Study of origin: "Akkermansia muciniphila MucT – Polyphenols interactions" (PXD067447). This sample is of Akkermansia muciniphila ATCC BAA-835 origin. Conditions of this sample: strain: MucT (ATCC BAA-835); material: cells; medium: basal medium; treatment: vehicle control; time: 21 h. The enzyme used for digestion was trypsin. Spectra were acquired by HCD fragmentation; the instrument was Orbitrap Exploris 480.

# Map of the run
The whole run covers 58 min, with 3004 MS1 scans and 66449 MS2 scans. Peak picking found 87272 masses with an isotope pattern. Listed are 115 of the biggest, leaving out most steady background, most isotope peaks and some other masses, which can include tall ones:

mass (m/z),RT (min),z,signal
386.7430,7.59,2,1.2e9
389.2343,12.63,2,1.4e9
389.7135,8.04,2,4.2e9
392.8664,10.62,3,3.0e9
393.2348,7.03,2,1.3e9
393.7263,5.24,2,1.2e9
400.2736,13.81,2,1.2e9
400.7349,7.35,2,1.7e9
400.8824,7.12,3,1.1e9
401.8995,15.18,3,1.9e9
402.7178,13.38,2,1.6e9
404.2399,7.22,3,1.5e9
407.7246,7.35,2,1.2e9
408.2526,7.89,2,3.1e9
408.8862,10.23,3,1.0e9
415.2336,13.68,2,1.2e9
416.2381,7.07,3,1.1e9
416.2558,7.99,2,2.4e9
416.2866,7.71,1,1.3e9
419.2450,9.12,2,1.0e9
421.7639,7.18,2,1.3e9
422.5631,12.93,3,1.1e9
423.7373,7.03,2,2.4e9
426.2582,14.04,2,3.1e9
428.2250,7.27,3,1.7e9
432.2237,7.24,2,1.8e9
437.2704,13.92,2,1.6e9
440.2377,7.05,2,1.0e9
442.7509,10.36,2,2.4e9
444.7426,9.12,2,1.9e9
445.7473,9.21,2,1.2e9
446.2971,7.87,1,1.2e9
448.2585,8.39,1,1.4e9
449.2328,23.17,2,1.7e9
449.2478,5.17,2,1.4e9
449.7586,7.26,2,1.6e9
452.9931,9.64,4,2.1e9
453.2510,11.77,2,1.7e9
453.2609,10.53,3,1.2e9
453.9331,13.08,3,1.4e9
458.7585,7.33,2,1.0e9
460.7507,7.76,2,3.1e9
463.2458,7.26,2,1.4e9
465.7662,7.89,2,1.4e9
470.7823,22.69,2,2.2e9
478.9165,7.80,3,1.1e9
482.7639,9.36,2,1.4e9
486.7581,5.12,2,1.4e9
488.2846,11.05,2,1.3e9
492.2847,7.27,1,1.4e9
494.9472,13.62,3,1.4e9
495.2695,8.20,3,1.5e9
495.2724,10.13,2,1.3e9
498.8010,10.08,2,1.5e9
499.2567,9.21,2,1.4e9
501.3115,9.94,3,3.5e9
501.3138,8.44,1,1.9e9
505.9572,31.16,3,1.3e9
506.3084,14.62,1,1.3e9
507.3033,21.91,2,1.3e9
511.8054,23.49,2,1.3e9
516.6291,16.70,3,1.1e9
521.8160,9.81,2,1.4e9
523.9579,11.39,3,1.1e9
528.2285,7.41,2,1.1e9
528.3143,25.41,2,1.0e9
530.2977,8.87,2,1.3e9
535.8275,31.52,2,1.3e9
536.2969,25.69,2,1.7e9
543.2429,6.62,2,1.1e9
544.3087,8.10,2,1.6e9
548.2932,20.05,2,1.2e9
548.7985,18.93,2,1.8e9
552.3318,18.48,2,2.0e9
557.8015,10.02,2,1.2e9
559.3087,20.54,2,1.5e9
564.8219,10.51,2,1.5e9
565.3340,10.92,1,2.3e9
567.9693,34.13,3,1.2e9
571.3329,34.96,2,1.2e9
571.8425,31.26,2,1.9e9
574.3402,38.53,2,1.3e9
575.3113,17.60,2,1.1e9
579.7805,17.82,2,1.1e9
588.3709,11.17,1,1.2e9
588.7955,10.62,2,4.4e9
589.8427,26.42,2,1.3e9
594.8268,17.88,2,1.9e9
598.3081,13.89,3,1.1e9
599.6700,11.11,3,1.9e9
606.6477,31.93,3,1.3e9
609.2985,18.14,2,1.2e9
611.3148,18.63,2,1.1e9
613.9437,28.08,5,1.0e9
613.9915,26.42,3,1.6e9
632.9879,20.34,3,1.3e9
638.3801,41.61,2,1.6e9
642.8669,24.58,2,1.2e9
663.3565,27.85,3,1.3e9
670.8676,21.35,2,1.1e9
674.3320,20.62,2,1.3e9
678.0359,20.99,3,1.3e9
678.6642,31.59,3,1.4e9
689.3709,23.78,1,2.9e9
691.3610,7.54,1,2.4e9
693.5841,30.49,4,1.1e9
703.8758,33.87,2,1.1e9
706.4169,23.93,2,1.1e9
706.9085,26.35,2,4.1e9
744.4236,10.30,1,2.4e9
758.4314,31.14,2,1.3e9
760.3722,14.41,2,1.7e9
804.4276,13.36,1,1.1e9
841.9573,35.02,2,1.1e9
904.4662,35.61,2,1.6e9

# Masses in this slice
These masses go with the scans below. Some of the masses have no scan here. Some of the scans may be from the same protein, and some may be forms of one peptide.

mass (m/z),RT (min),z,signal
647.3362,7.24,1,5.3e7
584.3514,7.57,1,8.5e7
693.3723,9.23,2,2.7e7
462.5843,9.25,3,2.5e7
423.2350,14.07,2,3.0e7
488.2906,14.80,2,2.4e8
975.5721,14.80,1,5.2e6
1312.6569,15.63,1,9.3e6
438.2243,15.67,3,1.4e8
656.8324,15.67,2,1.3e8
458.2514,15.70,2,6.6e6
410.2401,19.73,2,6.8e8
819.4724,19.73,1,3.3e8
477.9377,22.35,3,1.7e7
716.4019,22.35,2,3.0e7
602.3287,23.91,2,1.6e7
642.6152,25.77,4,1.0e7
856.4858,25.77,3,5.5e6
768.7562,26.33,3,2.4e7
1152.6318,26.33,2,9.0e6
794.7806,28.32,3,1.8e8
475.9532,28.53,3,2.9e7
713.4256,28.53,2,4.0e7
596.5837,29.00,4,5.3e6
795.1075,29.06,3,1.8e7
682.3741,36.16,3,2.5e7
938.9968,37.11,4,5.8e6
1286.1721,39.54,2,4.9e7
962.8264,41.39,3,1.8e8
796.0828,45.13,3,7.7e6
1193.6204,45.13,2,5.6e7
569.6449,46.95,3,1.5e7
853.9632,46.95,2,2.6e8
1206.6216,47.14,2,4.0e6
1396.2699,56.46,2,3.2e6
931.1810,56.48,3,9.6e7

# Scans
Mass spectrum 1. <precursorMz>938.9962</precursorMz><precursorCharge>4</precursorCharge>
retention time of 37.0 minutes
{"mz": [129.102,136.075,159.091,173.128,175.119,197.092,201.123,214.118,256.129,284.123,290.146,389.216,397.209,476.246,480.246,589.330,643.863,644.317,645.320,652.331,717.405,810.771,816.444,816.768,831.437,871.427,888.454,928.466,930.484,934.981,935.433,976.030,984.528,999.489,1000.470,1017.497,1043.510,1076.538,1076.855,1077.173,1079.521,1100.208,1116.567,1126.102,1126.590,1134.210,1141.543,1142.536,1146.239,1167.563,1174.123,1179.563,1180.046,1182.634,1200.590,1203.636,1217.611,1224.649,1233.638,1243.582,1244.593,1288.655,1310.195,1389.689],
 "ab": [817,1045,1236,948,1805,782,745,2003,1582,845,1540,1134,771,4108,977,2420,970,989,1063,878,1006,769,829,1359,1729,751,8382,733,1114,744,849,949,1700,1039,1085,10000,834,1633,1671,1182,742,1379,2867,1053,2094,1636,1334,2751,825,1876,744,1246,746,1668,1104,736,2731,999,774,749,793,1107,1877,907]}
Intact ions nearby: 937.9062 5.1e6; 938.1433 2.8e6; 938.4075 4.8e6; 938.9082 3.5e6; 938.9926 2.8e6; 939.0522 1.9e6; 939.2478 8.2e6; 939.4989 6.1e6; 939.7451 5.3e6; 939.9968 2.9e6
Assignment: VNGSSVQVEGPKGKLSWTLPEGITATVEGNQLSVDR
Match confidence: highly likely
From: Large ribosomal subunit protein uL6 (rplF, B2UQM5)
Peak labels: 159.091 immonium W, 173.128 int LS-CO, 175.119 y(1), 197.092 b(2)-NH3, 201.123 int LS, 214.118 b(2), 284.123 int EGP, 290.146 y(2), 389.216 y(3), 397.209 int LPEG, 476.246 y(4), 589.330 y(5), 831.437 y(7), 871.427 y(8)-NH3, 888.454 y(8), 976.030 b(19)-NH3++, 984.528 b(19)++, 999.489 y(9)-H2O, 1000.470 y(9)-NH3, 1017.497 y(9), 1116.567 y(10), 1126.102 b(22)++, 1174.123 b(23)-NH3++, 1200.590 y(11)-NH3, 1217.611 y(11), 1224.649 b(24)-NH3++, 1288.655 y(12), 1310.195 b(26)-H2O++, 1389.689 y(13)

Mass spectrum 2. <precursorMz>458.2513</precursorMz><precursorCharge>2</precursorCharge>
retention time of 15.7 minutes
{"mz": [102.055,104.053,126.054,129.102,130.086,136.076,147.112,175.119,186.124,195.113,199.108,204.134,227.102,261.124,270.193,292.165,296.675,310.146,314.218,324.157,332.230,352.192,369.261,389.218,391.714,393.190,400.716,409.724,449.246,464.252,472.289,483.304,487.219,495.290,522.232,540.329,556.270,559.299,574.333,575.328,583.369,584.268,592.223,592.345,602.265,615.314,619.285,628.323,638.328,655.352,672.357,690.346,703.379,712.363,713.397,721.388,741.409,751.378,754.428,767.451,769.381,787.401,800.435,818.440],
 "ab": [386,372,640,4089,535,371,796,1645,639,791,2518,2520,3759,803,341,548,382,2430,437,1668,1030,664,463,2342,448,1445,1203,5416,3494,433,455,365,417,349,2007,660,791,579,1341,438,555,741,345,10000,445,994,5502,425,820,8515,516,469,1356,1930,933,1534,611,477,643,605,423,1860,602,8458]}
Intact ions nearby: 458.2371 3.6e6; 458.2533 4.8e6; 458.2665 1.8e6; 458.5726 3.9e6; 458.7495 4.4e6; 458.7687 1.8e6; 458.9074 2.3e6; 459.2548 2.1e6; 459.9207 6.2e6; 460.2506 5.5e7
Assignment: PPEPYKGK
Match confidence: almost certain
From: Large ribosomal subunit protein uL6 (rplF, B2UQM5)
Peak labels: 102.055 immonium E, 129.102 y(1)-H2O, 130.086 y(1)-NH3, 136.076 immonium Y, 147.112 y(1), 186.124 y(2)-H2O, 195.113 b(2), 199.108 int PE-CO, 204.134 y(2), 227.102 int PE, 261.124 int PY, 292.165 int YK, 296.675 y(5)++, 314.218 y(3)-H2O, 324.157 b(3), 332.230 y(3), 352.192 y(6)-H2O++, 389.218 int PYK, 400.716 y(7)-H2O++, 409.724 y(7)++, 449.246 parent-H2O++, 487.219 int PEPY, 495.290 y(4), 584.268 b(5), 592.345 y(5), 615.314 int PEPYK, 703.379 y(6)-H2O, 712.363 b(6), 721.388 y(6), 751.378 b(7)-H2O, 769.381 b(7), 800.435 y(7)-H2O, 818.440 y(7)

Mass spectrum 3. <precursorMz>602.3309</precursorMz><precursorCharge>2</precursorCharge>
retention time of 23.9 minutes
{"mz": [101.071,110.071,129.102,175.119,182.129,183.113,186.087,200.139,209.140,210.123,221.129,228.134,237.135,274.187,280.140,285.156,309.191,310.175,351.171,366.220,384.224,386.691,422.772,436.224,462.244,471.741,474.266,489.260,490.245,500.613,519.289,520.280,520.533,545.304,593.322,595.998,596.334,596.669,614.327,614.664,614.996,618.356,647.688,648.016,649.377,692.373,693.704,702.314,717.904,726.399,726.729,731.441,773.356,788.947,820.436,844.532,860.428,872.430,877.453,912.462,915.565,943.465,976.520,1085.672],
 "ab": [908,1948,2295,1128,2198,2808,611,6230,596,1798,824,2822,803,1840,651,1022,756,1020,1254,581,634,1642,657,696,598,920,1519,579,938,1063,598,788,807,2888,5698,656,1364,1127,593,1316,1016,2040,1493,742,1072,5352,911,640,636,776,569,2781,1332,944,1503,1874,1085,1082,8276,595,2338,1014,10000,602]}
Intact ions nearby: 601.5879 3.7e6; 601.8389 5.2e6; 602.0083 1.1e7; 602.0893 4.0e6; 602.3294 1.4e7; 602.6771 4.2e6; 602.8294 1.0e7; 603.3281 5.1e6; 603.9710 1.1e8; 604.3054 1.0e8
Assignment: QVVGQFAAEVR
Match confidence: almost certain
From: Large ribosomal subunit protein uL6 (rplF, B2UQM5)
Peak labels: 101.071 a(1), 175.119 y(1), 186.087 int GQ, 200.139 a(2), 210.123 b(2)-H2O, 228.134 b(2), 274.187 y(2), 285.156 int VGQ, 309.191 b(3)-H2O, 310.175 b(3)-NH3, 384.224 b(4), 474.266 y(4), 545.304 y(5), 593.322 parent-H2O++, 692.373 y(6), 820.436 y(7), 860.428 y(8)-NH3, 877.453 y(8), 912.462 b(9)-H2O, 976.520 y(9)
Probably co-isolated: QVAAHPDAVALIVRSEK (3+, m/z 602.01): 519.289 y(4), 618.356 y(5), 731.441 y(6), 915.565 y(8), 1085.672 y(10)

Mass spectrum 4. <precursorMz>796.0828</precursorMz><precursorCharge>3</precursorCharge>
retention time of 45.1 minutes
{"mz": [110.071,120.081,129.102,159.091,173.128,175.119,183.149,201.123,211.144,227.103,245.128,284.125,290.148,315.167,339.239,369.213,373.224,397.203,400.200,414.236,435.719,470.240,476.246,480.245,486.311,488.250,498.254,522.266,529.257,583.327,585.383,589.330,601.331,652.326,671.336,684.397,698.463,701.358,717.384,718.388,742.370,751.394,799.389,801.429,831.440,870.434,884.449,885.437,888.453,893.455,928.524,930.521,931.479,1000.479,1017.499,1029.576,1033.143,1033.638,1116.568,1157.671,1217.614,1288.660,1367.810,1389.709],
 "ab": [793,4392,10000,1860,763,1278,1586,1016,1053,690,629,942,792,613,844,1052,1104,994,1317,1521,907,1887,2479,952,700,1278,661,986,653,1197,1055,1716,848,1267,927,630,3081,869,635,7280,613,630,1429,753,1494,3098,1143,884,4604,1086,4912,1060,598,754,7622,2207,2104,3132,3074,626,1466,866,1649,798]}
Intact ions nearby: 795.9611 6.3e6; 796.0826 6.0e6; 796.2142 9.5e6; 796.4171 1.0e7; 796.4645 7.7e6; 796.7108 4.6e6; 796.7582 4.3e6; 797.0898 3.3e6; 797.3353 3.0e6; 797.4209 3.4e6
Relative to scan 1, the neutral mass is about 1366.73 Da lighter. The peaks in common include scan 1's y(5), y(7), y(8), y(9), y(10), y(11), y(12) and y(13).
Assignment: LSWTLPEGITATVEGNQLSVDR
Match confidence: almost certain
From: Large ribosomal subunit protein uL6 (rplF, B2UQM5)
Peak labels: 159.091 immonium W, 173.128 a(2), 175.119 y(1), 201.123 b(2), 284.125 int PEG, 290.148 y(2), 435.719 y(8)-H2O++, 470.240 b(4)-H2O, 476.246 y(4), 488.250 b(4), 498.254 int PEGIT, 583.327 b(5)-H2O, 589.330 y(5), 601.331 b(5), 717.384 y(6), 831.440 y(7), 870.434 y(8)-H2O, 884.449 b(8), 888.453 y(8), 893.455 y(17)++, 1000.479 y(9)-NH3, 1017.499 y(9), 1116.568 y(10), 1217.614 y(11), 1288.660 y(12), 1389.709 y(13)
Probably co-isolated: DAKVDAAAGAFVPFKLVLPLKTPIPVNFNK (4+, m/z 795.96): 315.167 b(3), 414.236 b(4), 522.266 y(4), 671.336 b(7), 718.388 y(6), 742.370 b(8), 799.389 b(9), 928.524 y(8), 1029.576 y(9), 1157.671 y(10), 1367.810 y(12)

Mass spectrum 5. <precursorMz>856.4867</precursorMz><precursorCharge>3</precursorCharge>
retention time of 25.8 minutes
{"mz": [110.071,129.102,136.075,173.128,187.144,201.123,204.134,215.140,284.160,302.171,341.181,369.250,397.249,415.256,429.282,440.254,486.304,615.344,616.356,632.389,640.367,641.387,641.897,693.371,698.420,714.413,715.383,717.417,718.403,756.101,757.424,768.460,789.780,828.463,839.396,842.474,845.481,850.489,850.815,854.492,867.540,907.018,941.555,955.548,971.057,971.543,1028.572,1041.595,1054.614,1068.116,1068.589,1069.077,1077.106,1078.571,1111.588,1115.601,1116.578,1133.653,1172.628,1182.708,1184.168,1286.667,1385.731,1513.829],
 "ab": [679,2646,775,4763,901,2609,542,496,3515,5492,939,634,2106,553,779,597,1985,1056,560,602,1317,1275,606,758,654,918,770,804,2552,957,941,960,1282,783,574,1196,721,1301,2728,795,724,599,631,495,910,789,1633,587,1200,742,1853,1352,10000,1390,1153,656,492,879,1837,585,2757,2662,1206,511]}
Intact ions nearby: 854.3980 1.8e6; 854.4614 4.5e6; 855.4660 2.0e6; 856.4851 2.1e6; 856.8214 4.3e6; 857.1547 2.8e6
Assignment: SITLPDKVTVKVNGSSVQVEGPKGK
Match confidence: almost certain
From: Large ribosomal subunit protein uL6 (rplF, B2UQM5)
Peak labels: 129.102 y(1)-H2O, 173.128 a(2), 187.144 int IT-CO, 201.123 b(2), 204.134 y(2), 215.140 int IT, 284.160 b(3)-H2O, 302.171 b(3), 341.181 int PDK, 397.249 b(4)-H2O, 415.256 b(4), 429.282 y(4), 486.304 y(5), 615.344 y(6), 632.389 b(12)-H2O++, 640.367 int PDKVTV, 641.387 b(12)++, 693.371 y(14)++, 698.420 b(13)++, 714.413 y(7), 718.403 b(14)-NH3++, 756.101 y(22)+++, 757.424 y(15)++, 789.780 y(23)+++, 842.474 y(8), 850.489 parent-H2O+++, 850.815 parent-NH3+++, 854.492 b(8), 907.018 y(18)++, 941.555 y(9), 955.548 b(9), 971.057 y(19)++, 1028.572 y(10), 1054.614 b(10), 1068.589 y(21)-NH3++, 1077.106 y(21)++, 1115.601 y(11), 1133.653 y(22)++, 1172.628 y(12), 1182.708 b(11), 1184.168 y(23)++, 1286.667 y(13), 1385.731 y(14), 1513.829 y(15)

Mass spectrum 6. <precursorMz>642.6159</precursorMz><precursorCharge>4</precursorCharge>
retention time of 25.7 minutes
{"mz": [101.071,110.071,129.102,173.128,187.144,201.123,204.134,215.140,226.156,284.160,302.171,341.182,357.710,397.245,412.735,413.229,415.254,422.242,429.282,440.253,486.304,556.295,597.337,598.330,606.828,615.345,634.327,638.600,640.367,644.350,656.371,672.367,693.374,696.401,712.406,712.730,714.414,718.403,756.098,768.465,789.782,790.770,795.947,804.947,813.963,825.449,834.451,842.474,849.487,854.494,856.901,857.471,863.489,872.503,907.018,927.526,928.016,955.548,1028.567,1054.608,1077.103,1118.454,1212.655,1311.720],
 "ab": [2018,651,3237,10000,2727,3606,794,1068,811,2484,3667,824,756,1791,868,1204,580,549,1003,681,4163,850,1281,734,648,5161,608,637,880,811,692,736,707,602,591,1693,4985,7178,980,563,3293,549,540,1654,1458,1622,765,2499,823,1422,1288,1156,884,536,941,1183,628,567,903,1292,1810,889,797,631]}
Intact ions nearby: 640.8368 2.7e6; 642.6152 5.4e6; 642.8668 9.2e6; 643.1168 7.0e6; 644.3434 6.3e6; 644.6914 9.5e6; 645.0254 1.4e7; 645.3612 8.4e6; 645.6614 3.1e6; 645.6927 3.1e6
The same neutral mass as scan 5, at another charge and at about the same time. The peaks in common include scan 5's y(7), y(8), y(10), y(14)++, y(18)++, y(21)++, y(22)+++ and y(23)+++.
Assignment: SITLPDKVTVKVNGSSVQVEGPKGK
Match confidence: almost certain
From: Large ribosomal subunit protein uL6 (rplF, B2UQM5)
Peak labels: 101.071 immonium Q, 129.102 y(1)-H2O, 173.128 a(2), 187.144 int IT-CO, 201.123 b(2), 204.134 y(2), 215.140 int IT, 226.156 int PK, 284.160 b(3)-H2O, 302.171 b(3), 341.182 int PDK, 357.710 y(7)++, 397.245 b(4)-H2O, 412.735 y(8)-H2O++, 413.229 y(8)-NH3++, 415.254 b(4), 429.282 y(4), 440.253 int PDKV, 486.304 y(5), 597.337 y(6)-H2O, 615.345 y(6), 640.367 int PDKVTV, 693.374 y(14)++, 696.401 y(7)-H2O, 714.414 y(7), 718.403 y(21)+++, 756.098 y(22)+++, 789.782 y(23)+++, 804.947 b(16)-H2O++, 813.963 b(16)++, 825.449 y(8)-NH3, 842.474 y(8), 854.494 b(8), 857.471 y(17)++, 863.489 b(17)++, 907.018 y(18)++, 927.526 b(18)++, 955.548 b(9), 1028.567 y(10), 1054.608 b(10), 1077.103 y(21)++

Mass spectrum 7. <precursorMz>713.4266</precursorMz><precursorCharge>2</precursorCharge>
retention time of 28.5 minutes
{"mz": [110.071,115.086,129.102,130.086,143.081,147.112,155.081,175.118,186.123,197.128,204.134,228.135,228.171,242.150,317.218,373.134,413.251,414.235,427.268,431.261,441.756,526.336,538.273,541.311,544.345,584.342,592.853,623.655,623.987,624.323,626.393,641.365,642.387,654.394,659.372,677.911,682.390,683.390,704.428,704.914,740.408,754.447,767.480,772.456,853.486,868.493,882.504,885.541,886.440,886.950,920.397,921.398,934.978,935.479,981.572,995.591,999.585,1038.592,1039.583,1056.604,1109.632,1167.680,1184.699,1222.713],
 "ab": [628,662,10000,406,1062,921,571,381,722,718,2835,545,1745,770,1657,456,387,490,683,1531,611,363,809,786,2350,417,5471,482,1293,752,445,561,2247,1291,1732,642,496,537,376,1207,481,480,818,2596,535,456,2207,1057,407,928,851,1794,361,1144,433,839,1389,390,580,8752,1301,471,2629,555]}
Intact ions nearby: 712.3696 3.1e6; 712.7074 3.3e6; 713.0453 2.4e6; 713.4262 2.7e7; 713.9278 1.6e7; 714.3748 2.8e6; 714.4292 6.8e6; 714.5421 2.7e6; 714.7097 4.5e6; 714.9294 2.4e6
Assignment: AAVKGNILDLNLGK
Match confidence: almost certain
From: Large ribosomal subunit protein uL6 (rplF, B2UQM5)
Peak labels: 115.086 a(2), 129.102 y(1)-H2O, 130.086 y(1)-NH3, 143.081 b(2), 147.112 y(1), 186.123 y(2)-H2O, 204.134 y(2), 228.135 int NI, 228.171 int VK, 242.150 b(3), 317.218 y(3), 413.251 y(4)-H2O, 414.235 y(4)-NH3, 427.268 b(5), 431.261 y(4), 441.756 b(9)++, 541.311 b(6), 544.345 y(5), 584.342 y(11)-NH3++, 592.853 y(11)++, 641.365 y(6)-H2O, 642.387 y(12)++, 654.394 b(7), 659.372 y(6), 677.911 y(13)++, 704.914 parent-NH3++, 754.447 y(7)-H2O, 767.480 b(8), 772.456 y(7), 882.504 b(9), 885.541 y(8), 981.572 y(9)-H2O, 995.591 b(10), 999.585 y(9), 1038.592 y(10)-H2O, 1039.583 y(10)-NH3, 1056.604 y(10), 1109.632 b(11), 1167.680 y(11)-NH3, 1184.699 y(11), 1222.713 b(12)

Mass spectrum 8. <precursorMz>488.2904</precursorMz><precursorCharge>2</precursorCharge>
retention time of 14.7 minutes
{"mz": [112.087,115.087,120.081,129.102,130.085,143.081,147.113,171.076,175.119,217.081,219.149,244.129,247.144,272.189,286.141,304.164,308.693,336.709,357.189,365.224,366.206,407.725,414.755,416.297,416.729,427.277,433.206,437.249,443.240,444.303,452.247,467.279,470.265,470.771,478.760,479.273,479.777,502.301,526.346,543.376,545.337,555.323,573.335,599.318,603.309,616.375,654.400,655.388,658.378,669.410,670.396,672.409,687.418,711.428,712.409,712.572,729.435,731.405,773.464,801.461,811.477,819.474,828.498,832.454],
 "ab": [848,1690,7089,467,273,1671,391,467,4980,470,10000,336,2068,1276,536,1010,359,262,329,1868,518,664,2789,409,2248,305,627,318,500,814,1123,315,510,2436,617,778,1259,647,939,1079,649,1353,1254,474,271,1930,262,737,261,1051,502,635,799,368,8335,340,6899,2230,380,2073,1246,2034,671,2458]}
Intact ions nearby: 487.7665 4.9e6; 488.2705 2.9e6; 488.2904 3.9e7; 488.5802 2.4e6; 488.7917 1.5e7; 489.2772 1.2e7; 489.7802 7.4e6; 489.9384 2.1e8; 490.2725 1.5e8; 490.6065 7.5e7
Assignment: FVGEVIRR
Match confidence: almost certain
From: Large ribosomal subunit protein uL6 (rplF, B2UQM5)
Peak labels: 112.087 immonium R-NH3, 120.081 immonium F, 175.119 y(1), 219.149 a(2), 247.144 b(2), 272.189 y(4)++, 286.141 int VGE, 304.164 b(3), 336.709 y(5)++, 365.224 y(6)++, 414.755 y(7)++, 427.277 y(3)-NH3, 433.206 b(4), 444.303 y(3), 479.777 parent-NH3++, 526.346 y(4)-NH3, 543.376 y(4), 654.400 y(5)-H2O, 655.388 y(5)-NH3, 672.409 y(5), 711.428 y(6)-H2O, 712.409 y(6)-NH3, 729.435 y(6), 773.464 a(7), 801.461 b(7), 811.477 y(7)-NH3, 828.498 y(7)

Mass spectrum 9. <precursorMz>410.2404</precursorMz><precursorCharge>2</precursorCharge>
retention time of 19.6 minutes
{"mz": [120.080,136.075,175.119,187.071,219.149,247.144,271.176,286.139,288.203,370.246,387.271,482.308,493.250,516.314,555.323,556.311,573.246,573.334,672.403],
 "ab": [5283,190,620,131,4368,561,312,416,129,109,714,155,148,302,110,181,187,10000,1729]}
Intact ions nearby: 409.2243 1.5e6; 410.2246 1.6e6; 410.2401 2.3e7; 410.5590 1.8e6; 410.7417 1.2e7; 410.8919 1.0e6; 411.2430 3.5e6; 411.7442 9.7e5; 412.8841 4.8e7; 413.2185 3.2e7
Against scan 8, the neutral mass is about 156.10 Da lighter. Shared peaks include scan 8's b(2) and y(1). Moved by the same mass: that scan's y(3) to 288.203 (y(2) here), y(4) to 387.271 (y(3) here), y(5) to 516.314 (y(4) here), y(6) to 573.334 (y(5) here), y(7) to 672.403 (y(6) here).
Assignment: FVGEVIR
Match confidence: almost certain
From: Large ribosomal subunit protein uL6 (rplF, B2UQM5)
Peak labels: 120.080 immonium F, 175.119 y(1), 187.071 int GE, 219.149 a(2), 247.144 b(2), 271.176 y(2)-NH3, 286.139 int VGE, 288.203 y(2), 370.246 y(3)-NH3, 387.271 y(3), 516.314 y(4), 555.323 y(5)-H2O, 556.311 y(5)-NH3, 573.334 y(5), 672.403 y(6)

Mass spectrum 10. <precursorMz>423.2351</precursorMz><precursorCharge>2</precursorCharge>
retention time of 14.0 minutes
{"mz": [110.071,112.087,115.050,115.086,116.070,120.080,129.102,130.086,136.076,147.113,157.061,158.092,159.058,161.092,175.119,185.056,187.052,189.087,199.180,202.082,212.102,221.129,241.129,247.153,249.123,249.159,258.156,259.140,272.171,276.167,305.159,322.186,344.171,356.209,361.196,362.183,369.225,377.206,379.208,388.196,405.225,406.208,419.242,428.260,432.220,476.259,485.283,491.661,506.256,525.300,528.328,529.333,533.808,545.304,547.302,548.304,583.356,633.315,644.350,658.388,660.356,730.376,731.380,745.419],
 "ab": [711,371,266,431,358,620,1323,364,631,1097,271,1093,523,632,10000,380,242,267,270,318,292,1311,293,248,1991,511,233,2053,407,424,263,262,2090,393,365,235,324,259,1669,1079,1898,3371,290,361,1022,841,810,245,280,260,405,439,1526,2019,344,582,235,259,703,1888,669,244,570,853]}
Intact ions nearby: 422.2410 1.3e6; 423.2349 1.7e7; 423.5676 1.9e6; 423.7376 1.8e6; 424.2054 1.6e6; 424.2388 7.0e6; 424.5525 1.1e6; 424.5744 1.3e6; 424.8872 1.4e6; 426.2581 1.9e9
Assignment: AK[Acetyl]GAGPFR
Match confidence: about even
Runners-up: [Acetyl]-AKGAGPFR [less likely]
Localization is not certain.
From: Binding-protein-dependent transport systems inner membrane component (Amuc_0144, B2ULU4), if the peptide is right
Peak labels, assuming the first: 112.087 immonium R-NH3, 120.080 immonium F, 158.092 y(1)-NH3, 175.119 y(1), 305.159 y(2)-NH3, 322.186 y(2), 379.208 y(7)-NH3++, 419.242 y(3), 476.259 y(4), 547.302 y(5)

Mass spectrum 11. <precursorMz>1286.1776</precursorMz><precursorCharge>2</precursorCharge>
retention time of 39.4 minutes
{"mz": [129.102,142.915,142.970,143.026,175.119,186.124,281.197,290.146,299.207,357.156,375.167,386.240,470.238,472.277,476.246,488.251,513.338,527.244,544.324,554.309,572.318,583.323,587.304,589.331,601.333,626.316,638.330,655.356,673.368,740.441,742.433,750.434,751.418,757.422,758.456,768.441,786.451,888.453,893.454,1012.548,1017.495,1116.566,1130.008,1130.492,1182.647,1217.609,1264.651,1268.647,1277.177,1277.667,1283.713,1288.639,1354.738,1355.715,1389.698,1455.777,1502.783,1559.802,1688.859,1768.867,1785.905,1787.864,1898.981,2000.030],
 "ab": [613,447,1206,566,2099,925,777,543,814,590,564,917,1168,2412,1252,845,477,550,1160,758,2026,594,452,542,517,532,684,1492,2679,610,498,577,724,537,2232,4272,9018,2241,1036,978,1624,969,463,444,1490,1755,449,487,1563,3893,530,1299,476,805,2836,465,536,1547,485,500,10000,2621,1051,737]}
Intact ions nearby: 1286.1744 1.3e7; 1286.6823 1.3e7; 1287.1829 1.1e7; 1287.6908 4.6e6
Compared with scan 4, this peptide measures about 185.11 Da heavier. Shared peaks include that scan's y(5), y(8), y(9), y(10), y(11), y(12), y(13) and y(17)++. Shifted by that mass: that scan's b(2) to 386.240 (b(4) here), b(4) to 673.368 (b(6) here), b(5) to 786.451 (b(7) here).
Assignment: GKLSWTLPEGITATVEGNQLSVDR
Match confidence: almost certain
From: Large ribosomal subunit protein uL6 (rplF, B2UQM5)
Peak labels: 175.119 y(1), 186.124 b(2), 281.197 b(3)-H2O, 290.146 y(2), 299.207 b(3), 357.156 int SWT-H2O, 375.167 int SWT, 386.240 b(4), 476.246 y(4), 488.251 int LSWT, 544.324 a(5), 554.309 b(5)-H2O, 572.318 b(5), 589.331 y(5), 655.356 b(6)-H2O, 673.368 b(6), 758.456 a(7), 768.441 b(7)-H2O, 786.451 b(7), 888.453 y(8), 893.454 y(17)++, 1012.548 b(9), 1017.495 y(9), 1116.566 y(10), 1182.647 b(11), 1217.609 y(11), 1277.177 parent-H2O++, 1277.667 parent-NH3++, 1288.639 y(12), 1354.738 b(13), 1389.698 y(13), 1455.777 b(14), 1502.783 y(14), 1559.802 y(15), 1688.859 y(16), 1768.867 y(17)-NH3, 1785.905 y(17), 1898.981 y(18), 2000.030 y(19)

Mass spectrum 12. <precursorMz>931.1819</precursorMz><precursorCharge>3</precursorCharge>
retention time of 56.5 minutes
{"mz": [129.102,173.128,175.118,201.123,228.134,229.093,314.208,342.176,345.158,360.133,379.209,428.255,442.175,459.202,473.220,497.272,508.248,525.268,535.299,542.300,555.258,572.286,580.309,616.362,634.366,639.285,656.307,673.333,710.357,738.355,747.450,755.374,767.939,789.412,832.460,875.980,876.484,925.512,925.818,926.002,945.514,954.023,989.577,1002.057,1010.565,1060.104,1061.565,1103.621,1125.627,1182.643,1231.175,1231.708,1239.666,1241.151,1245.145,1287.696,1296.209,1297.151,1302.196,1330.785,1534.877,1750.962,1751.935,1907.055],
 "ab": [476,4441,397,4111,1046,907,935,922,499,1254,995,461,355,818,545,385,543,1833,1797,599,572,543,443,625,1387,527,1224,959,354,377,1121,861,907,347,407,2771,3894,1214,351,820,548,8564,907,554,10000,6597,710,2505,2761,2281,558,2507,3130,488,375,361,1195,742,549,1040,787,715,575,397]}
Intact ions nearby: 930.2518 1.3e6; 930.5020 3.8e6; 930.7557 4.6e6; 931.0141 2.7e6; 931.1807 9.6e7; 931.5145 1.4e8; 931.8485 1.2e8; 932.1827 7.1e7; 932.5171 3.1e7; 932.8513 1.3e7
Assignment: SLLNNMVIGVSEGFVKNLEIVGVGFR
Match confidence: almost certain
From: Large ribosomal subunit protein uL6 (rplF, B2UQM5)
Peak labels: 173.128 a(2), 175.118 y(1), 201.123 b(2), 228.134 int LN, 229.093 int NN, 314.208 b(3), 342.176 int LNN, 345.158 int NMV, 360.133 int NNM, 379.209 y(3), 428.255 b(4), 459.202 int NNMV, 473.220 int LNNM, 525.268 b(5)-NH3, 535.299 y(5), 542.300 b(5), 616.362 y(11)++, 634.366 y(6), 656.307 b(6)-NH3, 673.333 b(6), 747.450 y(7), 755.374 b(7)-NH3, 767.939 y(14)++, 832.460 y(15)++, 875.980 y(16)++, 876.484 y(8), 925.512 y(17)++, 945.514 y(18)-NH3++, 954.023 y(18)++, 989.577 y(9), 1002.057 y(19)-NH3++, 1010.565 y(19)++, 1060.104 y(20)++, 1103.621 y(10), 1125.627 y(21)++, 1182.643 y(22)++, 1231.708 y(11), 1239.666 y(23)++, 1287.696 y(24)-NH3++, 1296.209 y(24)++, 1330.785 y(12), 1534.877 y(14), 1750.962 y(16), 1907.055 y(18)

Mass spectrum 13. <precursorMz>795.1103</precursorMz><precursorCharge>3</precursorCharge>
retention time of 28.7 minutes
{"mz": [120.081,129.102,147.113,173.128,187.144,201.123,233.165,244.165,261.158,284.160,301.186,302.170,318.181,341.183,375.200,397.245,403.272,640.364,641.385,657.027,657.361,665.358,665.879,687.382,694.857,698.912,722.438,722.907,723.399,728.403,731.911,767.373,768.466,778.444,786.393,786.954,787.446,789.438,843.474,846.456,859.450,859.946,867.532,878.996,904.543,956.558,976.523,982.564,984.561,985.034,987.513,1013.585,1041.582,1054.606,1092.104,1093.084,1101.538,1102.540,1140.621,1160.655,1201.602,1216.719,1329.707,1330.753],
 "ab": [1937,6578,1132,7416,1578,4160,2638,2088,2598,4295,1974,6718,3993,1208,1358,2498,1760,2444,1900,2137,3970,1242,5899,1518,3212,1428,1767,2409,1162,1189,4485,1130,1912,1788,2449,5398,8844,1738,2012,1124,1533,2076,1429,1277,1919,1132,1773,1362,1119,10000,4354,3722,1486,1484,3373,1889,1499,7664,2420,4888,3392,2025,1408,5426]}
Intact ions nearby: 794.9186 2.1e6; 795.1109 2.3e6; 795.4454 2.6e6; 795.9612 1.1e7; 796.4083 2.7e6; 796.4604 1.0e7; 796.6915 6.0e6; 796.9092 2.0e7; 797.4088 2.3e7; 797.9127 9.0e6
Compared with scan 6, the neutral mass is about 184.13 Da lighter. Recurring here: that scan's b(2), b(3) and b(10). Moved by the same mass, divided by the ion's charge: that scan's y(21)++ to 985.034 (y(19)++ here), y(23)+++ to 728.403 (y(21)+++ here).
Assignment: SITLPDKVTVKVN[Deamidated]GSSVQVEGPK
Match confidence: almost certain
From: Large ribosomal subunit protein uL6 (rplF, B2UQM5)
Peak labels: 129.102 y(1)-H2O, 147.113 y(1), 173.128 a(2), 201.123 b(2), 244.165 y(2), 284.160 b(3)-H2O, 301.186 y(3), 302.170 b(3), 341.183 int PDK, 397.245 b(4)-H2O, 640.364 int PDKVTV, 641.385 b(12)++, 657.361 y(6), 665.358 y(13)++, 698.912 b(13)++, 728.403 y(21)+++, 789.438 parent-NH3+++, 843.474 y(8), 878.996 y(17)++, 976.523 y(19)-NH3++, 985.034 y(19)++, 987.513 y(10), 1041.582 y(20)++, 1054.606 b(10), 1092.104 y(21)++, 1102.540 y(11), 1201.602 y(12), 1329.707 y(13)

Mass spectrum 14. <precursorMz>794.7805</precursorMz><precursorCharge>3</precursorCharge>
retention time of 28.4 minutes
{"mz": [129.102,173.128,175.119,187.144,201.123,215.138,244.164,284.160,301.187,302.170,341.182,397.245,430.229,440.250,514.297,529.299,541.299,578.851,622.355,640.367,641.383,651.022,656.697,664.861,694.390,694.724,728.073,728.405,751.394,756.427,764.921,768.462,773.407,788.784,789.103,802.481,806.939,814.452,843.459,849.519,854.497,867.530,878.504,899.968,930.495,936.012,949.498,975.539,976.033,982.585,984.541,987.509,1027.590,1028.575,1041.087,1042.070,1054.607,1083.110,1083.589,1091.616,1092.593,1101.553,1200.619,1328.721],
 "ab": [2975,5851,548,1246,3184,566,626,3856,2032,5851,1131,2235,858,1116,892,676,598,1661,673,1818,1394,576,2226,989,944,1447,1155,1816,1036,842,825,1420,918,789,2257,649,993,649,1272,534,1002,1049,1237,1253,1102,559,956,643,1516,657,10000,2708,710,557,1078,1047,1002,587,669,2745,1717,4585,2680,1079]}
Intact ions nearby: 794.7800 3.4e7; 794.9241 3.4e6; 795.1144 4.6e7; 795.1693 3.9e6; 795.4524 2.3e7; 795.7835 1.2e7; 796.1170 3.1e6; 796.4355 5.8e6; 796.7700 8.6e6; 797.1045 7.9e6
Relative to scan 13, the neutral mass is about 0.99 Da lighter. Recurring here: scan 13's b(2), b(3), b(10), b(12)++, y(2), y(3), y(8) and y(10). Shifted by that mass, divided by the ion's charge: scan 13's y(11) to 1101.553, y(12) to 1200.619, y(13) to 1328.721, y(13)++ to 664.861, y(17)++ to 878.504.
Assignment: SITLPDKVTVKVNGSSVQVEGPK
Match confidence: almost certain
From: Large ribosomal subunit protein uL6 (rplF, B2UQM5)
Peak labels: 129.102 y(1)-H2O, 173.128 a(2), 187.144 int IT-CO, 201.123 b(2), 215.138 int IT, 244.164 y(2), 284.160 b(3)-H2O, 301.187 y(3), 302.170 b(3), 341.182 int PDK, 397.245 b(4)-H2O, 430.229 y(4), 440.250 int PDKV, 529.299 y(5), 541.299 int PDKVT, 640.367 int PDKVTV, 641.383 b(12)++, 664.861 y(13)++, 694.390 y(20)+++, 694.724 y(20)+++ isotope, 728.073 y(21)+++, 728.405 y(21)+++ isotope, 756.427 y(7), 764.921 y(15)++, 788.784 parent-H2O+++, 789.103 parent-NH3+++, 814.452 y(16)++, 843.459 y(8), 854.497 b(8), 878.504 y(17)++, 930.495 y(9), 936.012 y(18)++, 975.539 y(19)-H2O++, 976.033 y(19)-NH3++, 984.541 y(19)++, 987.509 y(10), 1041.087 y(20)++, 1054.607 b(10), 1083.110 y(21)-NH3++, 1091.616 y(21)++, 1101.553 y(11), 1200.619 y(12), 1328.721 y(13)

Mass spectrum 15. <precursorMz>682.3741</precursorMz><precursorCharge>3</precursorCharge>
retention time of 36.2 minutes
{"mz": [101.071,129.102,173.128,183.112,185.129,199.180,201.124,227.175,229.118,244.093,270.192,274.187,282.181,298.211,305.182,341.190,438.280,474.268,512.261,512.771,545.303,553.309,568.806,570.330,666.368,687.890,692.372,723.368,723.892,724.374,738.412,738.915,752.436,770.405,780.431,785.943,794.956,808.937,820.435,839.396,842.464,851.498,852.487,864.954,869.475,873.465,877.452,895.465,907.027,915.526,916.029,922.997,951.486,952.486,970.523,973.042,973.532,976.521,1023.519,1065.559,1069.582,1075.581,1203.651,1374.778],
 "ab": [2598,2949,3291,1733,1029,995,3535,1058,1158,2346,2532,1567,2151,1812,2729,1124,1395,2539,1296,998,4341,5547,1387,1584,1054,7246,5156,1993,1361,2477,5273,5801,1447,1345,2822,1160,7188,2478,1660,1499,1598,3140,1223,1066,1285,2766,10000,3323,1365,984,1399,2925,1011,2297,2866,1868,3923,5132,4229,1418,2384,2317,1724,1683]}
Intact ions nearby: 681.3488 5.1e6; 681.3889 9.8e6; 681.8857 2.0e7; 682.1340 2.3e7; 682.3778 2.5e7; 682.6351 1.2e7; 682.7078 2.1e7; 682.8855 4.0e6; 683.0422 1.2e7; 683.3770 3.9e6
Relative to scan 3, the neutral mass is about 841.45 Da heavier. Recurring here: that scan's y(2), y(4), y(5), y(6), y(7), y(8) and y(9). Shifted by that mass: that scan's b(2) to 1069.582 (b(10) here).
Assignment: VTVEGIDKQVVGQFAAEVR
Match confidence: almost certain
From: Large ribosomal subunit protein uL6 (rplF, B2UQM5)
Peak labels: 101.071 immonium Q, 173.128 a(2), 183.112 b(2)-H2O, 201.124 b(2), 229.118 int VE, 274.187 y(2), 282.181 b(3)-H2O, 474.268 y(4), 545.303 y(5), 666.368 y(12)++, 692.372 y(6), 723.892 y(13)++, 780.431 y(14)++, 808.937 y(15)++, 820.435 y(7), 842.464 b(8), 864.954 y(16)-NH3++, 873.465 y(16)++, 877.452 y(8), 922.997 y(17)++, 970.523 b(9), 973.532 y(18)++, 976.521 y(9), 1069.582 b(10), 1075.581 y(10), 1203.651 y(11)
Probably co-isolated: RIPADQVDQLLTPIFDREAIKSAK (4+, m/z 681.88): 270.192 b(2), 305.182 y(3), 438.280 b(4), 553.309 b(5), 895.465 b(8), 1023.519 b(9), 1374.778 y(12)

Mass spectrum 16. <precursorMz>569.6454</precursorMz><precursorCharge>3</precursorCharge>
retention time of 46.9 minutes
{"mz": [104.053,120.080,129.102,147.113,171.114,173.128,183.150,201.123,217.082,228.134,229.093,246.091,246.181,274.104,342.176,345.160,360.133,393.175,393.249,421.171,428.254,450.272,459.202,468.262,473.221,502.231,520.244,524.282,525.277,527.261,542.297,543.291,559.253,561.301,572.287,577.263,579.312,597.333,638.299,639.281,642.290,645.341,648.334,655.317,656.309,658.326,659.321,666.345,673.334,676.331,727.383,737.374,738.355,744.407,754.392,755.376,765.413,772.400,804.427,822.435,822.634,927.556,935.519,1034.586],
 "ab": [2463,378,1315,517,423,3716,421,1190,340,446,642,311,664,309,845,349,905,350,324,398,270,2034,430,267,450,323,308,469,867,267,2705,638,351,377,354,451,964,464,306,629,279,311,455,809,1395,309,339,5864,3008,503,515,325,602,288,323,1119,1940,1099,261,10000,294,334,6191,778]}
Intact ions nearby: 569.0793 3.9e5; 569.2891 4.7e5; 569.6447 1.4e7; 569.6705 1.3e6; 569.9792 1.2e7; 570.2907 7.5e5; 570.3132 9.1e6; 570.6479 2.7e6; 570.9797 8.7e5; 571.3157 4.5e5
Relative to scan 12, this peptide measures about 1084.61 Da lighter. Shared peaks include that scan's b(2), b(4), b(5) and b(6). Shifted by that mass, divided by the ion's charge: that scan's y(12) to 246.181 (y(2) here), y(14) to 450.272 (y(4) here), y(16) to 666.345 (y(6) here), y(18) to 822.435 (y(8) here), y(19)++ to 468.262 (y(9)++ here).
Assignment: SLLNNMVIGVSEGFVK
Match confidence: almost certain
From: Large ribosomal subunit protein uL6 (rplF, B2UQM5)
Peak labels: 104.053 immonium M, 120.080 immonium F, 129.102 y(1)-H2O, 147.113 y(1), 171.114 int IG, 173.128 a(2), 201.123 b(2), 217.082 int SE, 228.134 int LN, 229.093 int NN, 246.091 int NM, 246.181 y(2), 274.104 int SEG, 342.176 int LNN, 345.160 int NMV, 360.133 int NNM, 393.249 y(3), 421.171 int SEGF, 428.254 b(4), 450.272 y(4), 459.202 int NNMV, 468.262 y(9)++, 473.221 int LNNM, 524.282 b(5)-H2O, 542.297 b(5), 561.301 y(5)-H2O, 579.312 y(5), 645.341 a(6), 648.334 y(6)-H2O, 655.317 b(6)-H2O, 656.309 b(6)-NH3, 666.345 y(6), 673.334 b(6), 744.407 a(7), 754.392 b(7)-H2O, 755.376 b(7)-NH3, 765.413 y(7), 772.400 b(7), 804.427 y(8)-H2O, 822.435 y(8), 935.519 y(9), 1034.586 y(10)

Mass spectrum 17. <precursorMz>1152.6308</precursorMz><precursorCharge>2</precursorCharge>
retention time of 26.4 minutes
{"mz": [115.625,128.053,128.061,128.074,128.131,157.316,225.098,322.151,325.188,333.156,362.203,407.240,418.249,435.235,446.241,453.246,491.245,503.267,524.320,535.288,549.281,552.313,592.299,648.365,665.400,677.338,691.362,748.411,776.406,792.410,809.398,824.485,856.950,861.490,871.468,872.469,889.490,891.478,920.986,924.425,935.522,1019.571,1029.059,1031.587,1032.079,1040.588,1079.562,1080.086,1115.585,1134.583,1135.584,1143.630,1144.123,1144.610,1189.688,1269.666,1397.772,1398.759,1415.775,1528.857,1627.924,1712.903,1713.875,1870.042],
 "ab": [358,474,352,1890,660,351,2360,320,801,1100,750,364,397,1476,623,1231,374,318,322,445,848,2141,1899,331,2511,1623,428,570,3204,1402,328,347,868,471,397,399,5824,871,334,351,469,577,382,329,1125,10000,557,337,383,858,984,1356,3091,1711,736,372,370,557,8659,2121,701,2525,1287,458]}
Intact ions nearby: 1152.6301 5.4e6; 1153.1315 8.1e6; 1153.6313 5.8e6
Assignment: SHPINQVIPEGLKVTVTENTK
Match confidence: almost certain
From: Large ribosomal subunit protein uL6 (rplF, B2UQM5)
Peak labels: 225.098 b(2), 322.151 b(3), 325.188 int PIN, 362.203 y(3), 407.240 a(4), 435.235 b(4), 453.246 int PINQ, 491.245 y(4), 549.281 b(5), 552.313 int PINQV, 592.299 y(5), 665.400 int PINQVI, 677.338 b(6), 691.362 y(6), 748.411 b(14)-NH3++, 776.406 b(7), 792.410 y(7), 861.490 a(8), 872.469 b(8)-NH3, 889.490 b(8), 891.478 y(8), 935.522 y(17)++, 1019.571 y(9), 1029.059 b(19)++, 1031.587 y(19)-H2O++, 1032.079 y(19)-NH3++, 1040.588 y(19)++, 1115.585 b(10), 1143.630 parent-H2O++, 1144.123 parent-NH3++, 1189.688 y(11), 1397.772 y(13)-H2O, 1398.759 y(13)-NH3, 1415.775 y(13), 1528.857 y(14), 1627.924 y(15), 1870.042 y(17)

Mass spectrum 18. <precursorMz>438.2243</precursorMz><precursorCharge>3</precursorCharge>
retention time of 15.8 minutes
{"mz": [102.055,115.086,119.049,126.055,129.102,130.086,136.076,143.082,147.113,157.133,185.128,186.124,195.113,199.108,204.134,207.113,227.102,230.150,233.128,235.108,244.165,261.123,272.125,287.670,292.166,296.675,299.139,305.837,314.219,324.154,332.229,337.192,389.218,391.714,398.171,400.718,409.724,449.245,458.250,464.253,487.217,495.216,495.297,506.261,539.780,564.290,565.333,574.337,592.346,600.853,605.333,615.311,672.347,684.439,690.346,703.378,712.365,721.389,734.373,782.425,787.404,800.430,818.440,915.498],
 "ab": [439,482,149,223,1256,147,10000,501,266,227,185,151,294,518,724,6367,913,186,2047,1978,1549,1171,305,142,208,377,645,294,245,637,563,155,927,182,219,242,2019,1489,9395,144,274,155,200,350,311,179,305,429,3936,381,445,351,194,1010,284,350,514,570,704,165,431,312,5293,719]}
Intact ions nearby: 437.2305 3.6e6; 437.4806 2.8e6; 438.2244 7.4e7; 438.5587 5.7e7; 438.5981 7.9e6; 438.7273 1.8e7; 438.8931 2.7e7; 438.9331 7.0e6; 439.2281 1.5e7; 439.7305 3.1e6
Compared with scan 2, this peptide measures about 397.16 Da heavier. Shared peaks include scan 2's y(2), y(3), y(4), y(5), y(5)++, y(6), y(7) and y(7)++.
Assignment: AYYPPEPYKGK
Match confidence: almost certain
From: Large ribosomal subunit protein uL6 (rplF, B2UQM5)
Peak labels: 102.055 immonium E, 129.102 y(1)-H2O, 130.086 y(1)-NH3, 136.076 immonium Y, 147.113 y(1), 186.124 y(2)-H2O, 195.113 int PP, 199.108 int PE-CO, 204.134 y(2), 207.113 a(2), 227.102 int PE, 233.128 int YP-CO, 235.108 b(2), 261.123 int YP, 292.166 int YK, 296.675 y(5)++, 305.837 y(8)+++, 314.219 y(3)-H2O, 324.154 int PPE, 332.229 y(3), 389.218 int PYK, 398.171 b(3), 400.718 y(7)-H2O++, 409.724 y(7)++, 449.245 y(8)-H2O++, 458.250 y(8)++, 487.217 int YPPE, 495.297 y(4), 539.780 y(9)++, 592.346 y(5), 615.311 int PEPYK, 703.378 y(6)-H2O, 712.365 int PPEPYK, 721.389 y(6), 800.430 y(7)-H2O, 818.440 y(7), 915.498 y(8)
Probably co-isolated: AAEVFDPK (2+, m/z 438.73): 143.082 b(2), 244.165 y(2), 272.125 b(3), 506.261 y(4), 605.333 y(5), 734.373 y(6)

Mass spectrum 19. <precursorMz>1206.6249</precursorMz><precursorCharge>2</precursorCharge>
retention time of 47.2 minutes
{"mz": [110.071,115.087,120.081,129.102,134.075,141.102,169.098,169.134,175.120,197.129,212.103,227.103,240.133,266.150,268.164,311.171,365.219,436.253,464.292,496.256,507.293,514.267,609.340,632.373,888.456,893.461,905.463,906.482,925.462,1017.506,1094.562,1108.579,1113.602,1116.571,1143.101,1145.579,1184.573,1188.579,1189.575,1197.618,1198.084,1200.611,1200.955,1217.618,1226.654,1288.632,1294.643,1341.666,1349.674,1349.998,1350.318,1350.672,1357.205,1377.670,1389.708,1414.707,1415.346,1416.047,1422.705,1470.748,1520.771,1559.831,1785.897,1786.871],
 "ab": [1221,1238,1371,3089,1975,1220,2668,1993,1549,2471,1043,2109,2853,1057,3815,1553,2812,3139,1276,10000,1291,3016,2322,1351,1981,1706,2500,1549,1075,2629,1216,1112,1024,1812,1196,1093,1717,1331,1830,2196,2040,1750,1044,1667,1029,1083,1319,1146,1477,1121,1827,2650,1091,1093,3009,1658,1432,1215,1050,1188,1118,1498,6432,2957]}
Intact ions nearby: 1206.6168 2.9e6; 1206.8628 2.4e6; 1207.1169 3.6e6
Assignment: [Delta:H(2)C(2)]-LSWTLPEGITATVEGNQLSVDR
Match confidence: about even
From: Large ribosomal subunit protein uL6 (rplF, B2UQM5), if the peptide is right
Peak labels: 175.120 y(1), 496.256 b(4)-H2O, 514.267 b(4), 609.340 b(5)-H2O, 888.456 y(8), 893.461 y(17)++, 1017.506 y(9), 1116.571 y(10), 1197.618 parent-H2O++, 1200.611 y(11)-NH3, 1217.618 y(11), 1288.632 y(12), 1389.708 y(13), 1559.831 y(15), 1785.897 y(17)

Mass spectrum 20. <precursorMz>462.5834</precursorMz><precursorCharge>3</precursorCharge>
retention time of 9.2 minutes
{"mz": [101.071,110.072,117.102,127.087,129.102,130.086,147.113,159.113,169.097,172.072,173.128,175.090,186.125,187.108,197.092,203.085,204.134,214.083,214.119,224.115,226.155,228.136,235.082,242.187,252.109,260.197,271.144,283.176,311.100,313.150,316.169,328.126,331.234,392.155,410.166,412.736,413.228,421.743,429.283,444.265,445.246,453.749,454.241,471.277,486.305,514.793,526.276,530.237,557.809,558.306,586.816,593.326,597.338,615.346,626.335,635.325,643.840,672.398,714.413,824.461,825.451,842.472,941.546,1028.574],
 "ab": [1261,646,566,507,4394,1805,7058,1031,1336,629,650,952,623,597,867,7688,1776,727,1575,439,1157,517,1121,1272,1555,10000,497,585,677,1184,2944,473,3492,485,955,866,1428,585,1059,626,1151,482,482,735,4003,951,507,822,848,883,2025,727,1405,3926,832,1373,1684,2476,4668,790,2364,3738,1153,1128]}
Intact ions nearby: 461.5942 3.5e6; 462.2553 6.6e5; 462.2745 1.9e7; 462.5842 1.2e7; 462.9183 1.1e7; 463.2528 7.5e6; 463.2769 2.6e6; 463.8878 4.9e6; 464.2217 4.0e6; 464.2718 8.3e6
Against scan 6, the neutral mass is about 1181.71 Da lighter. Shared peaks include scan 6's y(2), y(4), y(5), y(6), y(7), y(8) and y(10).
Assignment: VNGSSVQVEGPKGK
Match confidence: almost certain
From: Large ribosomal subunit protein uL6 (rplF, B2UQM5)
Peak labels: 101.071 immonium Q, 129.102 y(1)-H2O, 130.086 y(1)-NH3, 147.113 y(1), 172.072 int NG, 186.125 a(2), 187.108 y(2)-NH3, 197.092 b(2)-NH3, 204.134 y(2), 214.119 b(2), 226.155 int PK, 228.136 int VQ, 271.144 b(3), 283.176 int GPK, 412.736 y(8)-H2O++, 413.228 y(8)-NH3++, 421.743 y(8)++, 429.283 y(4), 471.277 y(9)++, 486.305 y(5), 514.793 y(10)++, 558.306 y(11)++, 586.816 y(12)++, 597.338 y(6)-H2O, 615.346 y(6), 635.325 y(13)-NH3++, 643.840 y(13)++, 714.413 y(7), 824.461 y(8)-H2O, 825.451 y(8)-NH3, 842.472 y(8), 941.546 y(9), 1028.574 y(10)

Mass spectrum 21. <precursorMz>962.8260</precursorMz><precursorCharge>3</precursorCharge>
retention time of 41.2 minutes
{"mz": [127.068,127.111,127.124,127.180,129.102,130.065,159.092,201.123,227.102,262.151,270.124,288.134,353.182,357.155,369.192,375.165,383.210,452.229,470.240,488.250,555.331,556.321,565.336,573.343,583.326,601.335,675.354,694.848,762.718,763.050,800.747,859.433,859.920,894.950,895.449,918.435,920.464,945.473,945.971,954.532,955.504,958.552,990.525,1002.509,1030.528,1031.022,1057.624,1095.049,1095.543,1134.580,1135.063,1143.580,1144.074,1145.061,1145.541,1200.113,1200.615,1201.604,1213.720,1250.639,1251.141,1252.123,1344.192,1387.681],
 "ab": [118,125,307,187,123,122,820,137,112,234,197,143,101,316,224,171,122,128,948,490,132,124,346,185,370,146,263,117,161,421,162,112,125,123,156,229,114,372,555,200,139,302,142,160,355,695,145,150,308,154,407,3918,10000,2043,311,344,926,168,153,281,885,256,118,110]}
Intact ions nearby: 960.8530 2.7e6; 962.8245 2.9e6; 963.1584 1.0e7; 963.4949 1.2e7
Compared with scan 4, the neutral mass is about 500.23 Da heavier. Shared peaks include scan 4's b(2), b(4) and b(5). Moved by the same mass, divided by the ion's charge: that scan's y(1) to 675.354 (y(6) here), y(17)++ to 1143.580 (y(22)++ here).
Assignment: LSWTLPEGITATVEGNQLSVDRAGESR
Match confidence: highly likely
From: Large ribosomal subunit protein uL6 (rplF, B2UQM5)
Peak labels: 159.092 immonium W, 201.123 b(2), 262.151 y(2), 357.155 int SWT-H2O, 369.192 b(3)-H2O, 375.165 int SWT, 470.240 b(4)-H2O, 488.250 b(4), 573.343 a(5), 583.326 b(5)-H2O, 601.335 b(5), 675.354 y(6), 694.848 y(13)++, 859.433 y(16)++, 894.950 y(17)++, 895.449 y(17)++ isotope, 945.473 y(18)++, 945.971 y(18)++ isotope, 1030.528 y(20)++, 1031.022 y(20)++ isotope, 1095.049 y(21)++, 1095.543 y(21)++ isotope, 1134.580 y(22)-H2O++, 1135.063 y(22)-NH3++, 1143.580 y(22)++, 1144.074 y(22)++ isotope, 1200.113 y(23)++, 1200.615 y(11)-NH3, 1250.639 y(24)++

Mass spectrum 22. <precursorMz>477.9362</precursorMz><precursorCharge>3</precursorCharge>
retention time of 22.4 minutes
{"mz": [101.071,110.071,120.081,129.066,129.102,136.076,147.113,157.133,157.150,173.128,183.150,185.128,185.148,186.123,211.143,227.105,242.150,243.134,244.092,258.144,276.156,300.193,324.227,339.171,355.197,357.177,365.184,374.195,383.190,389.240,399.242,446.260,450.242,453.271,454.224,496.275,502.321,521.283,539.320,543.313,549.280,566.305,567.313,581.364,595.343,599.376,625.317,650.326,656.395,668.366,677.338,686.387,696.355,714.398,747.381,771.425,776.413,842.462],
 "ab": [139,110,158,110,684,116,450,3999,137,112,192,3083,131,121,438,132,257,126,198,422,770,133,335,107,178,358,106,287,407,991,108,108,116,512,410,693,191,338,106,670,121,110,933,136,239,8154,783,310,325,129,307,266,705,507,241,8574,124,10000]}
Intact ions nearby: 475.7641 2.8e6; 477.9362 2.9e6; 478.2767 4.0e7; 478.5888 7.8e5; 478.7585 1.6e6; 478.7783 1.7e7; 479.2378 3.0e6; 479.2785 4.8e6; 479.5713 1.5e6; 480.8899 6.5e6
Compared with scan 17, the neutral mass is about 872.46 Da lighter. The peaks in common include scan 17's b(5) and b(6). Shifted by that mass: that scan's y(9) to 147.113 (y(1) here), y(13) to 543.313 (y(5) here), y(14) to 656.395 (y(6) here).
Assignment: SHPINQVIPEGLK
Match confidence: highly likely
From: Large ribosomal subunit protein uL6 (rplF, B2UQM5)
Peak labels: 101.071 immonium Q, 110.071 immonium H, 129.102 y(1)-H2O, 147.113 y(1), 300.193 y(3)-NH3, 339.171 b(6)++, 446.260 y(4), 521.283 a(5), 543.313 y(5), 549.280 b(5), 595.343 y(11)-H2O++, 656.395 y(6), 677.338 b(6)
Probably co-isolated: IAGDPLLEK (2+, m/z 478.28): 185.128 b(2), 242.150 b(3), 276.156 y(2), 357.177 b(4), 389.240 y(3), 502.321 y(4), 567.313 b(6), 599.376 y(5), 714.398 y(6), 771.425 y(7), 842.462 y(8)

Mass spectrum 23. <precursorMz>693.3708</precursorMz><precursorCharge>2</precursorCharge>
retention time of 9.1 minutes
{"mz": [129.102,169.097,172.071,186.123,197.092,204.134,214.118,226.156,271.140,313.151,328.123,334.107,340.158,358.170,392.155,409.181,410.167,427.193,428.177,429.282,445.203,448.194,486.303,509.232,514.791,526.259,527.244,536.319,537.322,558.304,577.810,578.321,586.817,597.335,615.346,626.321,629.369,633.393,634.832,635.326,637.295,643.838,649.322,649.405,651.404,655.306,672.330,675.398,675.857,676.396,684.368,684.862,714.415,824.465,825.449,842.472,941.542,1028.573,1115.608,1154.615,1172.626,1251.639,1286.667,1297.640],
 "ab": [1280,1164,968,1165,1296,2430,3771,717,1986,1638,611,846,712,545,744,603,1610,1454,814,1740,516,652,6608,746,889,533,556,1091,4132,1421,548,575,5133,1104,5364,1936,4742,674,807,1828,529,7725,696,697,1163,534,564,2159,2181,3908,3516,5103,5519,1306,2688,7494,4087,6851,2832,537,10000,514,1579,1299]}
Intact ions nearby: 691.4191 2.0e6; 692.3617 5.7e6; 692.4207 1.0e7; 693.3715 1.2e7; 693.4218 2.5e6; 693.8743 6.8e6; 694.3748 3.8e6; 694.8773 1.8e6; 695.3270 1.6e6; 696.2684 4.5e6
The same neutral mass as scan 20, in a different charge state and at about the same time. The peaks in common include that scan's y(7), y(8), y(9), y(10), y(10)++, y(11)++, y(12)++ and y(13)++.
Assignment: VNGSSVQVEGPKGK
Match confidence: almost certain
From: Large ribosomal subunit protein uL6 (rplF, B2UQM5)
Peak labels: 129.102 y(1)-H2O, 172.071 int NG, 186.123 a(2), 197.092 b(2)-NH3, 204.134 y(2), 214.118 b(2), 226.156 int PK, 271.140 b(3), 340.158 b(4)-H2O, 358.170 b(4), 427.193 b(5)-H2O, 428.177 b(5)-NH3, 429.282 y(4), 445.203 b(5), 486.303 y(5), 514.791 y(10)++, 526.259 b(6)-H2O, 527.244 b(6)-NH3, 558.304 y(11)++, 577.810 y(12)-H2O++, 586.817 y(12)++, 597.335 y(6)-H2O, 615.346 y(6), 634.832 y(13)-H2O++, 635.326 y(13)-NH3++, 643.838 y(13)++, 655.306 b(7)-NH3, 672.330 b(7), 684.368 parent-H2O++, 684.862 parent-NH3++, 714.415 y(7), 824.465 y(8)-H2O, 825.449 y(8)-NH3, 842.472 y(8), 941.542 y(9), 1028.573 y(10), 1115.608 y(11), 1154.615 y(12)-H2O, 1172.626 y(12), 1286.667 y(13)

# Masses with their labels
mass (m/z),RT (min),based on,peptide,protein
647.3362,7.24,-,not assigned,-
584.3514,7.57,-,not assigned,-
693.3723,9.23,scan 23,VNGSSVQVEGPKGK,rplF
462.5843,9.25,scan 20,VNGSSVQVEGPKGK,rplF
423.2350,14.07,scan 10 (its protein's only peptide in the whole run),AK[Acetyl]GAGPFR (uncertain),"Binding-protein-dependent transport systems inner membrane component (B2ULU4), if the peptide is right (rests on one peptide)"
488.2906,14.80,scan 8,FVGEVIRR,rplF
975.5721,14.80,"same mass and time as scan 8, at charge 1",FVGEVIRR,rplF
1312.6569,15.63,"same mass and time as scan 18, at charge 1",AYYPPEPYKGK,rplF
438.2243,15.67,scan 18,AYYPPEPYKGK,rplF
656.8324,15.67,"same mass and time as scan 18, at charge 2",AYYPPEPYKGK,rplF
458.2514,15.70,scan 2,PPEPYKGK,rplF
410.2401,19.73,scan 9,FVGEVIR,rplF
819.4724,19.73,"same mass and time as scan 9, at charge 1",FVGEVIR,rplF
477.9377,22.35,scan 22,SHPINQVIPEGLK,rplF
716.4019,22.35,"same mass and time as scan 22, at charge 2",SHPINQVIPEGLK,rplF
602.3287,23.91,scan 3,QVVGQFAAEVR,rplF
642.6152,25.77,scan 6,SITLPDKVTVKVNGSSVQVEGPKGK,rplF
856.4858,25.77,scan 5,SITLPDKVTVKVNGSSVQVEGPKGK,rplF
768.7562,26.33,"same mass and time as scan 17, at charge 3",SHPINQVIPEGLKVTVTENTK,rplF
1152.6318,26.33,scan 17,SHPINQVIPEGLKVTVTENTK,rplF
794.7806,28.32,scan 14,SITLPDKVTVKVNGSSVQVEGPK,rplF
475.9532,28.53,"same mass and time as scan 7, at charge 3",AAVKGNILDLNLGK,rplF
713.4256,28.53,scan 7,AAVKGNILDLNLGK,rplF
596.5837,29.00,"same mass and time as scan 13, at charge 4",SITLPDKVTVKVN[Deamidated]GSSVQVEGPK,rplF
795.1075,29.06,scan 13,SITLPDKVTVKVN[Deamidated]GSSVQVEGPK,rplF
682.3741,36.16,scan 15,VTVEGIDKQVVGQFAAEVR,rplF
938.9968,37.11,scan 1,VNGSSVQVEGPKGKLSWTLPEGITATVEGNQLSVDR,rplF
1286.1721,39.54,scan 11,GKLSWTLPEGITATVEGNQLSVDR,rplF
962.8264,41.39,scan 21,LSWTLPEGITATVEGNQLSVDRAGESR,rplF
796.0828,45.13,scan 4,LSWTLPEGITATVEGNQLSVDR,rplF
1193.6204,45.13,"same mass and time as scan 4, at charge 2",LSWTLPEGITATVEGNQLSVDR,rplF
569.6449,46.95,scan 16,SLLNNMVIGVSEGFVK,rplF
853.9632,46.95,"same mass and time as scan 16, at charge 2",SLLNNMVIGVSEGFVK,rplF
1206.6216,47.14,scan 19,[Delta:H(2)C(2)]-LSWTLPEGITATVEGNQLSVDR (only a guess),"rplF, if the peptide is right"
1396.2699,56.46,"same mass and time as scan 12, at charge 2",SLLNNMVIGVSEGFVKNLEIVGVGFR,rplF
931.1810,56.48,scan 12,SLLNNMVIGVSEGFVKNLEIVGVGFR,rplF

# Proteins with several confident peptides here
- Scans 1, 2, 3, 4, 5, 6, 7, 8, 9, 11, 12, 13, 14, 15, 16, 17, 18, 20, 21, 22 and 23: 18 peptides of Large ribosomal subunit protein uL6 (rplF, B2UQM5). These scans cover residues 8-59, 70-160 and 164-171 of its 179 residues. Scan 19 may belong here too.